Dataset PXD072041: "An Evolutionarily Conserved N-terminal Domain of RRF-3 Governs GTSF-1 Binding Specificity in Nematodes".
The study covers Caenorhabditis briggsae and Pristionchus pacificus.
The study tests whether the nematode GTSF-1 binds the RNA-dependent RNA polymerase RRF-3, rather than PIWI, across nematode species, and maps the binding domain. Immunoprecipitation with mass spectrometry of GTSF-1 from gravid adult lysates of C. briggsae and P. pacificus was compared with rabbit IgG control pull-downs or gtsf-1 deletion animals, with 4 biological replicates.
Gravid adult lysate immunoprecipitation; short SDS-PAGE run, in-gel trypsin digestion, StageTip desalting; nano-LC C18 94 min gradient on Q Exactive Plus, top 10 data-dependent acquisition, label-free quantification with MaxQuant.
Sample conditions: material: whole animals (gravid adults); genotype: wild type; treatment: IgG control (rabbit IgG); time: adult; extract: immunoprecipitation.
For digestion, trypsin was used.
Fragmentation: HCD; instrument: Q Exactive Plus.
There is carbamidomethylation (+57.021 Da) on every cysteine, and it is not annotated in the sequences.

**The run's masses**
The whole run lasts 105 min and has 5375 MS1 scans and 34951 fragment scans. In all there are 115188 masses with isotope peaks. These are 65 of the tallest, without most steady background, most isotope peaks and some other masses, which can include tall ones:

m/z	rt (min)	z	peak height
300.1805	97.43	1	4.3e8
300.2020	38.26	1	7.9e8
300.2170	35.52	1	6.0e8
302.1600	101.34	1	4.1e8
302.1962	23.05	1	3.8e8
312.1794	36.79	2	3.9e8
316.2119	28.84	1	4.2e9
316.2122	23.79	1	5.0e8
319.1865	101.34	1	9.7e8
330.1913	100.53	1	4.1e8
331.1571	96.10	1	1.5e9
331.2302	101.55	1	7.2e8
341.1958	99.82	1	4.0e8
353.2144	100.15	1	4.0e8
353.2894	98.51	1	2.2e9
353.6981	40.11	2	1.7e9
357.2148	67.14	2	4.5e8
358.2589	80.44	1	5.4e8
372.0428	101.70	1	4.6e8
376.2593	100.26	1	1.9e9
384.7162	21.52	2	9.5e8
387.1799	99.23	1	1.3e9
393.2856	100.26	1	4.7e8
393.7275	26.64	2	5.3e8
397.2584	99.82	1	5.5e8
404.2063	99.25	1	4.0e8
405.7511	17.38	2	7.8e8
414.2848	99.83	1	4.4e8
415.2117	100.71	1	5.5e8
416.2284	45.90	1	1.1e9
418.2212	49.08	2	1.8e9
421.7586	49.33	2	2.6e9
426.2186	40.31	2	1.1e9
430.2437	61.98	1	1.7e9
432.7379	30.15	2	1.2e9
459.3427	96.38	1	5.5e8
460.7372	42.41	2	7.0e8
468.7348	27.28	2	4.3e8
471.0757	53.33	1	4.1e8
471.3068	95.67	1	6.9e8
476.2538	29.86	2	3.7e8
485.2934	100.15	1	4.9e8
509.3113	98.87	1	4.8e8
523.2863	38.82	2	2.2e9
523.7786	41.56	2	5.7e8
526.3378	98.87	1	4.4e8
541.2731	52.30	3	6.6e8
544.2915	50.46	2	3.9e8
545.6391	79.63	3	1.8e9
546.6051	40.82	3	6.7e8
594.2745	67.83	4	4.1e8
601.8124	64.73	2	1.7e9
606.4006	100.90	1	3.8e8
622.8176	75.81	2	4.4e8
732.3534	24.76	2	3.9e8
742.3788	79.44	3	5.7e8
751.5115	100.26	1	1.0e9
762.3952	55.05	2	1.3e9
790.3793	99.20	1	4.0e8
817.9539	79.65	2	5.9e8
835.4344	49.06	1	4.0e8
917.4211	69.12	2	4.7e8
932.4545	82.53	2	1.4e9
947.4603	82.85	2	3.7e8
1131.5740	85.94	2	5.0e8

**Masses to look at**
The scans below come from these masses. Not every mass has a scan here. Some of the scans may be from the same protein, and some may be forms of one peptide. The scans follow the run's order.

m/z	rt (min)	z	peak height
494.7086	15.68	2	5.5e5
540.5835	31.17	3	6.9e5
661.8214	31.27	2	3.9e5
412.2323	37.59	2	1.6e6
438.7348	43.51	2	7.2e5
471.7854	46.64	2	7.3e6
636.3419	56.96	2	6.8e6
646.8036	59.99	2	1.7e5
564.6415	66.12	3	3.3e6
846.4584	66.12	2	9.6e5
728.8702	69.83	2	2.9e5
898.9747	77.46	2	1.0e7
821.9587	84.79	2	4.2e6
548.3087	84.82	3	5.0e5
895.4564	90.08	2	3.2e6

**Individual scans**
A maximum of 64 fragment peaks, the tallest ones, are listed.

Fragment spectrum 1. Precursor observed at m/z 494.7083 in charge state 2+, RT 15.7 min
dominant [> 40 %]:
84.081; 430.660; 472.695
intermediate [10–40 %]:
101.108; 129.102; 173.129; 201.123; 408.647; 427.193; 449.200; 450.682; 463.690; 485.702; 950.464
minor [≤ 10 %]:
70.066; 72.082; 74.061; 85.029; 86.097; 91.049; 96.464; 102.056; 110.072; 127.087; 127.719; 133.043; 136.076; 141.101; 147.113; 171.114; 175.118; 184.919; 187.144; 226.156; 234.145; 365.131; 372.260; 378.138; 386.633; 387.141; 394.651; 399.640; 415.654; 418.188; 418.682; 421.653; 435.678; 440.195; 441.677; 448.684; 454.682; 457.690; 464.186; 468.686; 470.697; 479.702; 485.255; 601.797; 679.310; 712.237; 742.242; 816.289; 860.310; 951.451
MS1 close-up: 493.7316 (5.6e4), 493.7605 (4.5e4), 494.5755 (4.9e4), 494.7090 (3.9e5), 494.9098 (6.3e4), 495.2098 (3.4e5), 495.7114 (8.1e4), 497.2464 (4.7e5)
Annotated peaks: -
Match: unassigned

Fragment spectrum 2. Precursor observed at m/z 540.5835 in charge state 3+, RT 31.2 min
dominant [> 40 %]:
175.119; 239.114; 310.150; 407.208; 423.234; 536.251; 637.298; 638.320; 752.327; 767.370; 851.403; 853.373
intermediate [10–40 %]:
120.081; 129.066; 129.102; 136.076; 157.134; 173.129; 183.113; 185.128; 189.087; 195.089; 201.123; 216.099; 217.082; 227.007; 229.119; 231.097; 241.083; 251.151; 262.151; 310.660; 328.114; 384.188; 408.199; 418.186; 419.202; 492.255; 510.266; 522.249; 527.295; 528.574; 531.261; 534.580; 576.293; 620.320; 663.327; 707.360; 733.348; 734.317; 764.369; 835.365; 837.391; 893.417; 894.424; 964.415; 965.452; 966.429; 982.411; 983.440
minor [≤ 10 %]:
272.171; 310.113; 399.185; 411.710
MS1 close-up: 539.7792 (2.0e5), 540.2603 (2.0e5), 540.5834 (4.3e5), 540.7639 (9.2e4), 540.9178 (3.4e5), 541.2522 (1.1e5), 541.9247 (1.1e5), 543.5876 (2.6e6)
Annotated peaks:
175.119 → y1 +R
407.208 → y3 +TM
536.251 → y4 +E
637.298 → y5 +T
752.327 → y6 +D
853.373 → y7 +T
982.411 → y8 +E
239.114 → b2 +TH
310.150 → b3 +A
423.234 → b4 +I
510.266 → b5 +S
638.320 → b6 +Q
767.370 → b7 +E
384.188 → b7++
983.440 → b9 +TD
734.317 → y6-H2O
835.365 → y7-H2O
418.186 → y7-H2O++
964.415 → y8-H2O
492.255 → b5-H2O
620.320 → b6-H2O
310.660 → b6-H2O++
534.580 → prec-H2O+++
157.134 → internal-AI-CO
173.129 → internal-IS-CO
183.113 → internal-IS-H2O
185.128 → internal-AI
189.087 → internal-TD-CO
201.123 → internal-IS
216.099 → internal-SQ
217.082 → internal-TD
231.097 → internal-ET
Match: THAISQETDTETMR
Certainty: confident
Other possibilities: none

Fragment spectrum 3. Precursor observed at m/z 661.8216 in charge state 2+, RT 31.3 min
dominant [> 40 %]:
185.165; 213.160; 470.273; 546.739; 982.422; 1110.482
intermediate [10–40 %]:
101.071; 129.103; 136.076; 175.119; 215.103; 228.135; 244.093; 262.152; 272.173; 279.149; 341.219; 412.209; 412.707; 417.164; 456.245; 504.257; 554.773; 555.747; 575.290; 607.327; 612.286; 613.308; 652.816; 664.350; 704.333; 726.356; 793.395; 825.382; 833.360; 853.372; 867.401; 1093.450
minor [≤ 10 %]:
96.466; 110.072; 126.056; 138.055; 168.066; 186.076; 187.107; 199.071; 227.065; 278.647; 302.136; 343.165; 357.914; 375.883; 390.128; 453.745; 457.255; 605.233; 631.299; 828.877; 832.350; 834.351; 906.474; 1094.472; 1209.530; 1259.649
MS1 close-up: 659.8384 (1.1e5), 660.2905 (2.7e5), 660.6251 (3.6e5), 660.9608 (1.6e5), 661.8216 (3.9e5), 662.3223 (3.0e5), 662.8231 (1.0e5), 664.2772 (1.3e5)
Annotated peaks:
175.119 → y1 +R
262.152 → y2 +S
504.257 → y4 +NQ
575.290 → y5 +A
704.333 → y6 +E
867.401 → y7 +Y
982.422 → y8 +D
1110.482 → y9 +Q
555.747 → y9++
213.160 → b2 +IV
341.219 → b3 +Q
456.245 → b4 +D
1093.450 → y9-NH3
546.739 → y9-H2O++
185.165 → a2
652.816 → prec-H2O++
228.135 → internal-VQ
244.093 → internal-QD
101.071 → immonium Q
136.076 → immonium Y
Match: IVQDYEANQSR
Certainty: confident
Other possibilities: none

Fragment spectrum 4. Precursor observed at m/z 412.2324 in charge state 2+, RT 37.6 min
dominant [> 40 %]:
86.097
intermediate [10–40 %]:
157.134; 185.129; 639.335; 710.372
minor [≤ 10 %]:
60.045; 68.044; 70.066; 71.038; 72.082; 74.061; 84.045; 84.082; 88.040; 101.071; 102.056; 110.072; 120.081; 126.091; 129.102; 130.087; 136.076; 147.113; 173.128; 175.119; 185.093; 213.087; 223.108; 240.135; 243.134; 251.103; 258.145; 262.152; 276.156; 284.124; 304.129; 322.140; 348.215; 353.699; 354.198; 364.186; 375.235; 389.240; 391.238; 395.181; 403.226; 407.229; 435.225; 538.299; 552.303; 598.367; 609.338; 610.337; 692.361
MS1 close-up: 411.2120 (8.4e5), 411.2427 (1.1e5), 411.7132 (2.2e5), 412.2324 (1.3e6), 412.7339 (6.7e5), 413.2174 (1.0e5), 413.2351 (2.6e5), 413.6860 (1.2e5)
Annotated peaks:
147.113 → y1 +K
276.156 → y2 +E
389.240 → y3 +I
552.303 → y4 +Y
639.335 → y5 +S
710.372 → y6 +A
185.129 → b2 +LA
435.225 → b4 +SY
129.102 → y1-H2O
130.087 → y1-NH3
258.145 → y2-H2O
692.361 → y6-H2O
157.134 → a2
407.229 → a4
403.226 → prec-H2O++
223.108 → internal-SY-CO
243.134 → internal-IE
251.103 → internal-SY
304.129 → internal-ASY-H2O
322.140 → internal-ASY
364.186 → internal-SYI
60.045 → immonium S
84.045 → immonium E-H2O
84.082 → immonium K-NH3
86.097 → immonium L/I
102.056 → immonium E
136.076 → immonium Y
Match: LASYIEK
Certainty: likely
Other possibilities: LASYLEK (unlikely)
Mass alone cannot separate the I and L versions.

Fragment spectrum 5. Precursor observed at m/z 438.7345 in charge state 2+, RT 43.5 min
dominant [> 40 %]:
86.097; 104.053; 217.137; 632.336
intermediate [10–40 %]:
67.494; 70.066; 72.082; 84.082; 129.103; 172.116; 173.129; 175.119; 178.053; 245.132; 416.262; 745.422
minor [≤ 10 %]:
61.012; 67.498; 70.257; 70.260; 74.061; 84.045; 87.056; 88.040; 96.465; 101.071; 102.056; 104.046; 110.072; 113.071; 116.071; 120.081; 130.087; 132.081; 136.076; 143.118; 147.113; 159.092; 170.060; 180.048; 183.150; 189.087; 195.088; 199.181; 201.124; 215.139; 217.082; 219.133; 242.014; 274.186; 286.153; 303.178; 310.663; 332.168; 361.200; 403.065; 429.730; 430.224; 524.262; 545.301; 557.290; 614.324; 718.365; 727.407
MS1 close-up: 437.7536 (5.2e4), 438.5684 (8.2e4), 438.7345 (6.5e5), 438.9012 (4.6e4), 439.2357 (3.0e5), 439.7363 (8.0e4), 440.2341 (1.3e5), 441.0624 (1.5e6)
Annotated peaks:
175.119 → y1 +R
303.178 → y2 +Q
416.262 → y3 +L
545.301 → y4 +E
632.336 → y5 +S
745.422 → y6 +L
245.132 → b2 +ML
332.168 → b3 +S
286.153 → y2-NH3
614.324 → y5-H2O
727.407 → y6-H2O
217.137 → a2
429.730 → prec-H2O++
430.224 → prec-NH3++
173.129 → internal-LS-CO
189.087 → internal-SE-CO
201.124 → internal-LS
217.082 → internal-SE
84.045 → immonium E-H2O
86.097 → immonium L/I
101.071 → immonium Q
102.056 → immonium E
104.053 → immonium M
Match: MLSELQR
Certainty: confident
Other possibilities: none

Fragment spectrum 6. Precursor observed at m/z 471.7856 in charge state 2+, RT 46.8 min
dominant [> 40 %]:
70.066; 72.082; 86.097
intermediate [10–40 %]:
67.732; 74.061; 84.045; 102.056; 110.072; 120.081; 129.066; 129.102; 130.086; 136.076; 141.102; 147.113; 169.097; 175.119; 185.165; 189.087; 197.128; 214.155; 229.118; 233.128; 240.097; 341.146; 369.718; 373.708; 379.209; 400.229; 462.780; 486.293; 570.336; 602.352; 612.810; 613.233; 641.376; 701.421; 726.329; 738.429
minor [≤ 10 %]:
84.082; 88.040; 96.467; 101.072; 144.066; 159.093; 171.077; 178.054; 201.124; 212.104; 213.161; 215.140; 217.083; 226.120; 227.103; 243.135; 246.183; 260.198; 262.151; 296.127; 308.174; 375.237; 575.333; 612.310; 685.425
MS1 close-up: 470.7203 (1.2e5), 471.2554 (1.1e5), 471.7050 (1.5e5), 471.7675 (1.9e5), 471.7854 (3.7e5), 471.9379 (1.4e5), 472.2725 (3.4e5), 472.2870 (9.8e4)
Annotated peaks:
147.113 → y1 +K
246.183 → y2 +V
602.352 → y5 +EQV
701.421 → y6 +V
129.102 → y1-H2O
130.086 → y1-NH3
101.072 → a1
214.155 → a2
462.780 → prec-H2O++
72.082 → immonium V
84.045 → immonium E-H2O
84.082 → immonium K-NH3
86.097 → immonium L/I
102.056 → immonium E
Match: QLVEQVVK
Certainty: probable
Other possibilities: none

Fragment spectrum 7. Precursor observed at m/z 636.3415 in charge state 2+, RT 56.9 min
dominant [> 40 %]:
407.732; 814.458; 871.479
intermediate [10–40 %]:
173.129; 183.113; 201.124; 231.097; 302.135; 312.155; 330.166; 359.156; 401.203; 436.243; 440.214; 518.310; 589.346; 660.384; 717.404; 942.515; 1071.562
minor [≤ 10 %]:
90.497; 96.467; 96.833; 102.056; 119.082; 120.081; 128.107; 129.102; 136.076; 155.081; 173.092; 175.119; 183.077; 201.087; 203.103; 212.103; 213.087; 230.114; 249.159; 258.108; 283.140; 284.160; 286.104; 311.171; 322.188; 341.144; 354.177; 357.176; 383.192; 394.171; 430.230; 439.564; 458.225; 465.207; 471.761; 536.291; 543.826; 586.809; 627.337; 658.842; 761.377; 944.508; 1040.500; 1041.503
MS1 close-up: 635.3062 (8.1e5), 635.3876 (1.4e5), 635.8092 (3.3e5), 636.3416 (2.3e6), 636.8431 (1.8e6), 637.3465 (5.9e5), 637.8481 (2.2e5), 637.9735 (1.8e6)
Annotated peaks:
175.119 → y1 +R
322.188 → y2 +F
518.310 → y4 +PV
589.346 → y5 +A
660.384 → y6 +A
717.404 → y7 +G
814.458 → y8 +P
407.732 → y8++
871.479 → y9 +G
436.243 → y9++
942.515 → y10 +A
471.761 → y10++
1071.562 → y11 +E
586.809 → y12++ +T
201.124 → b2 +VT
330.166 → b3 +E
401.203 → b4 +A
458.225 → b5 +G
183.113 → b2-H2O
312.155 → b3-H2O
383.192 → b4-H2O
440.214 → b5-H2O
173.129 → a2
430.230 → a5
627.337 → prec-H2O++
155.081 → internal-GP
173.092 → internal-EA-CO
183.077 → internal-EA-H2O
201.087 → internal-EA
203.103 → internal-TE-CO
212.103 → internal-GPG
213.087 → internal-TE-H2O
231.097 → internal-TE
258.108 → internal-EAG
283.140 → internal-AGPG
302.135 → internal-TEA
359.156 → internal-TEAG
102.056 → immonium E
120.081 → immonium F
Match: VTEAGPGAAPVFR
Certainty: confident
Other possibilities: none

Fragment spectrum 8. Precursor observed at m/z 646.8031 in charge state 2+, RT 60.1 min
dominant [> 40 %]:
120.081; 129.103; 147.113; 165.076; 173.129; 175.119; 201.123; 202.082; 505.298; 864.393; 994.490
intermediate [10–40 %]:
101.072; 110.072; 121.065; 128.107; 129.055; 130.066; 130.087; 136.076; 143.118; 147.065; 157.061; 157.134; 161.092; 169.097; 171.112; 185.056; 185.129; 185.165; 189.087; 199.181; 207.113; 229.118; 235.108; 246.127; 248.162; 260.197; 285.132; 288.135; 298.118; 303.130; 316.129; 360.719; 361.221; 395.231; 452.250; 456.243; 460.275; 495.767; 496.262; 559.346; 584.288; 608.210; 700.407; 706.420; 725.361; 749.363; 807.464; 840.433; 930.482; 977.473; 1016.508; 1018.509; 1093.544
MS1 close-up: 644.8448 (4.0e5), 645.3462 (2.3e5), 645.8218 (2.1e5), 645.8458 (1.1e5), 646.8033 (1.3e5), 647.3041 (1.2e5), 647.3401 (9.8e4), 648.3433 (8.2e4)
Annotated peaks:
147.113 → y1 +K
749.363 → y7
864.393 → y8 +D
977.473 → y9 +I
316.129 → b2 +EW
129.103 → y1-H2O
130.087 → y1-NH3
298.118 → b2-H2O
288.135 → a2
Match: EWIDADESTVK
Certainty: likely
Other possibilities: none

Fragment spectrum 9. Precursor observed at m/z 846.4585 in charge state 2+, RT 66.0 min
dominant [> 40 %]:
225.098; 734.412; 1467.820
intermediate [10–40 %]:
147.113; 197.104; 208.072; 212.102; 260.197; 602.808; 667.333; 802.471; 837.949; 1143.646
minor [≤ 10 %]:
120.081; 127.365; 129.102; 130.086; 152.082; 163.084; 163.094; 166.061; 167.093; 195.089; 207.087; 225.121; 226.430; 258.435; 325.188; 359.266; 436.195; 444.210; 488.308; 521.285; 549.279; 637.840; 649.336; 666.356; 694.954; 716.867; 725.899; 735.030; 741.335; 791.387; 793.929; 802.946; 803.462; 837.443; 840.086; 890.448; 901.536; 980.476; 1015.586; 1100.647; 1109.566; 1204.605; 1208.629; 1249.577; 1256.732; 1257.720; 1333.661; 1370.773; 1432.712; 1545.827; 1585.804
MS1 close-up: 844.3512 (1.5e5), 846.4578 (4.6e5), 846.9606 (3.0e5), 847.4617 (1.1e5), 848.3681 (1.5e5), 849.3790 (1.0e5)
Annotated peaks:
147.113 → y1 +K
260.197 → y2 +I
359.266 → y3 +V
488.308 → y4 +E
802.471 → y7 +SNL
901.536 → y8 +V
1015.586 → y9 +N
1143.646 → y10 +Q
1256.732 → y11 +I
1370.773 → y12 +N
1467.820 → y13 +P
734.412 → y13++
802.946 → y14++ +H
225.098 → b2 +SH
436.195 → b4 +PN
549.279 → b5 +I
791.387 → b7 +QN
890.448 → b8 +V
1204.605 → b11 +SNL
602.808 → b11++
1333.661 → b12 +E
667.333 → b12++
1432.712 → b13 +V
716.867 → b13++
1545.827 → b14 +I
129.102 → y1-H2O
130.086 → y1-NH3
725.899 → y13-NH3++
793.929 → y14-H2O++
207.087 → b2-H2O
197.104 → a2
521.285 → a5
837.443 → prec-H2O++
837.949 → prec-NH3++
212.102 → internal-PN
325.188 → internal-PNI
444.210 → internal-SNLE
666.356 → internal-PNIQNV
Match: SHPNIQNVSNLEVIK
Certainty: confident
Other possibilities: none

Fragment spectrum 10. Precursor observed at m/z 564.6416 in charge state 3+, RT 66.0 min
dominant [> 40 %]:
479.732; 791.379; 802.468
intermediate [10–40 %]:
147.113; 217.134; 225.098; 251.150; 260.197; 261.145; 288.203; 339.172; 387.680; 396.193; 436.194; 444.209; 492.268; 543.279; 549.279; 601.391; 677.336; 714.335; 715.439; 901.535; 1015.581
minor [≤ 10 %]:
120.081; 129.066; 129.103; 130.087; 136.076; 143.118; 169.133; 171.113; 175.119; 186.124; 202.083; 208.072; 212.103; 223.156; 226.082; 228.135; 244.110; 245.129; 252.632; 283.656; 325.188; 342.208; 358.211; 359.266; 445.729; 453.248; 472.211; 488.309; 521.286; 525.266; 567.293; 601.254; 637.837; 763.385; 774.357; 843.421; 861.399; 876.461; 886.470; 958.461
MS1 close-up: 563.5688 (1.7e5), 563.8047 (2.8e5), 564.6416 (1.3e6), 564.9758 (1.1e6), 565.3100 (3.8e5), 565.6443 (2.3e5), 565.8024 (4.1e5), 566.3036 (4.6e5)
The same neutral mass as scan 9, in a different charge state and at about the same time. Recurring here: that scan's b7, y1, y2, y3, y4, y7, y8 and y9.
Annotated peaks:
147.113 → y1 +K
260.197 → y2 +I
359.266 → y3 +V
488.309 → y4 +E
601.391 → y5 +L
715.439 → y6 +N
802.468 → y7 +S
901.535 → y8 +V
1015.581 → y9 +N
225.098 → b2 +SH
436.194 → b4 +PN
549.279 → b5 +I
677.336 → b6 +Q
339.172 → b6++
791.379 → b7 +N
396.193 → b7++
445.729 → b8++ +V
129.103 → y1-H2O
130.087 → y1-NH3
774.357 → b7-NH3
387.680 → b7-NH3++
521.286 → a5
763.385 → a7
202.083 → internal-SN
212.103 → internal-PN
228.135 → internal-NI
325.188 → internal-PNI
444.209 → internal-SNLE
453.248 → internal-PNIQ
567.293 → internal-PNIQN
Match: SHPNIQNVSNLEVIK
Certainty: confident
Other possibilities: none

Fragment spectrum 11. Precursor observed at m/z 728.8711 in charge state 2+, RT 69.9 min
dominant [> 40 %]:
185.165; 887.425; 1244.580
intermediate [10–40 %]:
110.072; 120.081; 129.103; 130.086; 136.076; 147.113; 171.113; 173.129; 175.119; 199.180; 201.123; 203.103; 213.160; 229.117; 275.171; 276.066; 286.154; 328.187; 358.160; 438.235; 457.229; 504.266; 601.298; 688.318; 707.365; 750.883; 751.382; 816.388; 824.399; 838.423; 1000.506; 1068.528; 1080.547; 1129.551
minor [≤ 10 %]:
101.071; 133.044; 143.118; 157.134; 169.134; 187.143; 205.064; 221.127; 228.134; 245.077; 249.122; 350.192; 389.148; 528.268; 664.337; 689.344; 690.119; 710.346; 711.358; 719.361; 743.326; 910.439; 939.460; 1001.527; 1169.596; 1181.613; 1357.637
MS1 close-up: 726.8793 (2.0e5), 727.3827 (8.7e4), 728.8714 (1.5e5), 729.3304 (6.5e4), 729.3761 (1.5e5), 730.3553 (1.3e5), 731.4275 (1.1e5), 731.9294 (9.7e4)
Annotated peaks:
147.113 → y1 +K
275.171 → y2 +Q
438.235 → y3 +Y
601.298 → y4 +Y
816.388 → y6 +NT
887.425 → y7 +A
1000.506 → y8 +L
1129.551 → y9 +E
1244.580 → y10 +D
213.160 → b2 +VL
328.187 → b3 +D
457.229 → b4 +E
129.103 → y1-H2O
130.086 → y1-NH3
838.423 → b8-H2O
185.165 → a2
201.123 → internal-LD-CO
229.117 → internal-LD
245.077 → internal-DE
358.160 → internal-LDE
101.071 → immonium Q
136.076 → immonium Y
Match: VLDELANTYYQK
Certainty: confident
Other possibilities: none

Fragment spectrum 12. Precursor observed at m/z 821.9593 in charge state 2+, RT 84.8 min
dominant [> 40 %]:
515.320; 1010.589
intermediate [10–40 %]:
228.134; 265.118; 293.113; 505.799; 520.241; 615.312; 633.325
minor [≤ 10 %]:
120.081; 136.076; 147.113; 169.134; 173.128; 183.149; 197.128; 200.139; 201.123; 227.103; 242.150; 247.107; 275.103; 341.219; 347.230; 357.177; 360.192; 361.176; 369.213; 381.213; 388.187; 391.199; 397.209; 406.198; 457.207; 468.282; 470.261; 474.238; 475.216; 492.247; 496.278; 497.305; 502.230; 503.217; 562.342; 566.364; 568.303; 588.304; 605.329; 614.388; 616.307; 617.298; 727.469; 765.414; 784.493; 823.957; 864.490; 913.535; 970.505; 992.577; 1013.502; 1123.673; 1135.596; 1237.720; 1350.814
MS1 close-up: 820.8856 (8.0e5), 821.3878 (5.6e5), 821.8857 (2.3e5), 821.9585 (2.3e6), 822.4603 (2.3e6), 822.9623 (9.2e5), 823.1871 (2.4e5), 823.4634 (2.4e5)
Annotated peaks:
147.113 → y1 +K
347.230 → y3 +TV
515.320 → y5 +PA
614.388 → y6 +V
727.469 → y7 +I
784.493 → y8 +G
913.535 → y9 +E
1010.589 → y10 +P
505.799 → y10++
1123.673 → y11 +L
562.342 → y11++
1237.720 → y12 +N
293.113 → b2 +EY
406.198 → b3 +L
520.241 → b4 +N
633.325 → b5 +L
497.305 → y5-H2O
992.577 → y10-H2O
275.103 → b2-H2O
388.187 → b3-H2O
502.230 → b4-H2O
503.217 → b4-NH3
615.312 → b5-H2O
265.118 → a2
492.247 → a4
605.329 → a5
169.134 → internal-VP-CO
173.128 → internal-TV-CO
197.128 → internal-VP
200.139 → internal-LN-CO
201.123 → internal-TV
227.103 → internal-PE
228.134 → internal-LN
341.219 → internal-LNL
369.213 → internal-VPAT
391.199 → internal-YLN
397.209 → internal-LPEG
496.278 → internal-PEGIV
136.076 → immonium Y
Match: EYLNLPEGIVPATVK
Certainty: confident
Other possibilities: none

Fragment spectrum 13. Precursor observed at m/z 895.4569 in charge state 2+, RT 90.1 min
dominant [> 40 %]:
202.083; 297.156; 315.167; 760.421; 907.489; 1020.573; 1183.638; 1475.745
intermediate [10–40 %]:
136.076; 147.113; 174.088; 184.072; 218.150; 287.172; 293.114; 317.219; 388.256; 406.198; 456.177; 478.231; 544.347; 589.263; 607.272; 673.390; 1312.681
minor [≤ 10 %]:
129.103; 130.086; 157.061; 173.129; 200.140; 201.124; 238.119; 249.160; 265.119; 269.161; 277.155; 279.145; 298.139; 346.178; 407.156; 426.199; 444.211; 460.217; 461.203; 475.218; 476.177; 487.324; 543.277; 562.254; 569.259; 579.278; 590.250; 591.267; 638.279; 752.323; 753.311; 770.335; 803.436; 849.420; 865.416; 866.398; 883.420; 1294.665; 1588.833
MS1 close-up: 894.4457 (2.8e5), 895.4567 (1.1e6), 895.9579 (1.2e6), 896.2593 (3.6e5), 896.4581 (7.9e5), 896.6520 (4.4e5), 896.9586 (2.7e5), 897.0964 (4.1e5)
Annotated peaks:
147.113 → y1 +K
218.150 → y2 +A
317.219 → y3 +V
388.256 → y4 +A
487.324 → y5 +V
544.347 → y6 +G
673.390 → y7 +E
760.421 → y8 +S
907.489 → y9 +F
1020.573 → y10 +L
1183.638 → y11 +Y
1312.681 → y12 +E
1475.745 → y13 +Y
1588.833 → y14 +I
202.083 → b2 +NS
315.167 → b3 +I
478.231 → b4 +Y
607.272 → b5 +E
770.335 → b6 +Y
883.420 → b7 +L
129.103 → y1-H2O
130.086 → y1-NH3
200.140 → y2-H2O
201.124 → y2-NH3
1294.665 → y12-H2O
184.072 → b2-H2O
297.156 → b3-H2O
298.139 → b3-NH3
460.217 → b4-H2O
461.203 → b4-NH3
589.263 → b5-H2O
590.250 → b5-NH3
752.323 → b6-H2O
753.311 → b6-NH3
865.416 → b7-H2O
866.398 → b7-NH3
174.088 → a2
287.172 → a3
579.278 → a5
249.160 → internal-IY-CO
265.119 → internal-YE-CO
277.155 → internal-IY
293.114 → internal-YE
406.198 → internal-IYE
456.177 → internal-YEY
569.259 → internal-IYEY
136.076 → immonium Y
Match: NSIYEYLFSEGVAVAK
Certainty: confident
Other possibilities: none

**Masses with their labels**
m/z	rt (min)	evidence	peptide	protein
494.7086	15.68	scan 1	unknown	-
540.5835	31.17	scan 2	THAISQETDTETMR	Uncharacterized protein (A0AAE9FEB8)
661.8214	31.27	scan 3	IVQDYEANQSR	Mct-3 (A0A454XWE9)
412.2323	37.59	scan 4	LASYIEK (I or L uncertain)	Uncharacterized protein (A0AAE9FEB8)
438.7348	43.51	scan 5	MLSELQR	Uncharacterized protein (A0AAE9FEB8)
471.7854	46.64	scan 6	QLVEQVVK	Uncharacterized protein (A0AAE9FEB8)
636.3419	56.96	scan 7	VTEAGPGAAPVFR	Plectin/eS10 N-terminal domain-containing protein (A0A8R1V2J4)
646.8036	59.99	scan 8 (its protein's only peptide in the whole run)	EWIDADESTVK (uncertain)	Peptidase (A0A2A6BYL0), if the peptide is right (rests on one peptide)
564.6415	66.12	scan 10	SHPNIQNVSNLEVIK	Plectin/eS10 N-terminal domain-containing protein (A0A8R1V2J4)
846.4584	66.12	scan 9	SHPNIQNVSNLEVIK	Plectin/eS10 N-terminal domain-containing protein (A0A8R1V2J4)
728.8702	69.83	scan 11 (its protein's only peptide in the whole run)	VLDELANTYYQK	Uncharacterized protein (A0A8R1UHG4) (rests on one peptide)
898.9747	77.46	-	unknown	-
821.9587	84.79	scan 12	EYLNLPEGIVPATVK	Plectin/eS10 N-terminal domain-containing protein (A0A8R1V2J4)
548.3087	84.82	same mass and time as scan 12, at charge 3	EYLNLPEGIVPATVK	Plectin/eS10 N-terminal domain-containing protein (A0A8R1V2J4)
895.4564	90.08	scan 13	NSIYEYLFSEGVAVAK	Plectin/eS10 N-terminal domain-containing protein (A0A8R1V2J4)

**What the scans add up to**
- Scans 2, 4, 5 and 6: 4 peptides of Uncharacterized protein (L3Y34_011076, A0AAE9FEB8, Caenorhabditis briggsae). These scans cover residues 110-116, 240-246 and 456-477 of its 605 residues.
- Scans 7, 9, 10, 12 and 13: 4 peptides of Plectin/eS10 N-terminal domain-containing protein (WBGene00304689, A0A8R1V2J4, Pristionchus pacificus). These scans cover residues 17-32, 39-53, 87-101 and 134-146 of its 156 residues.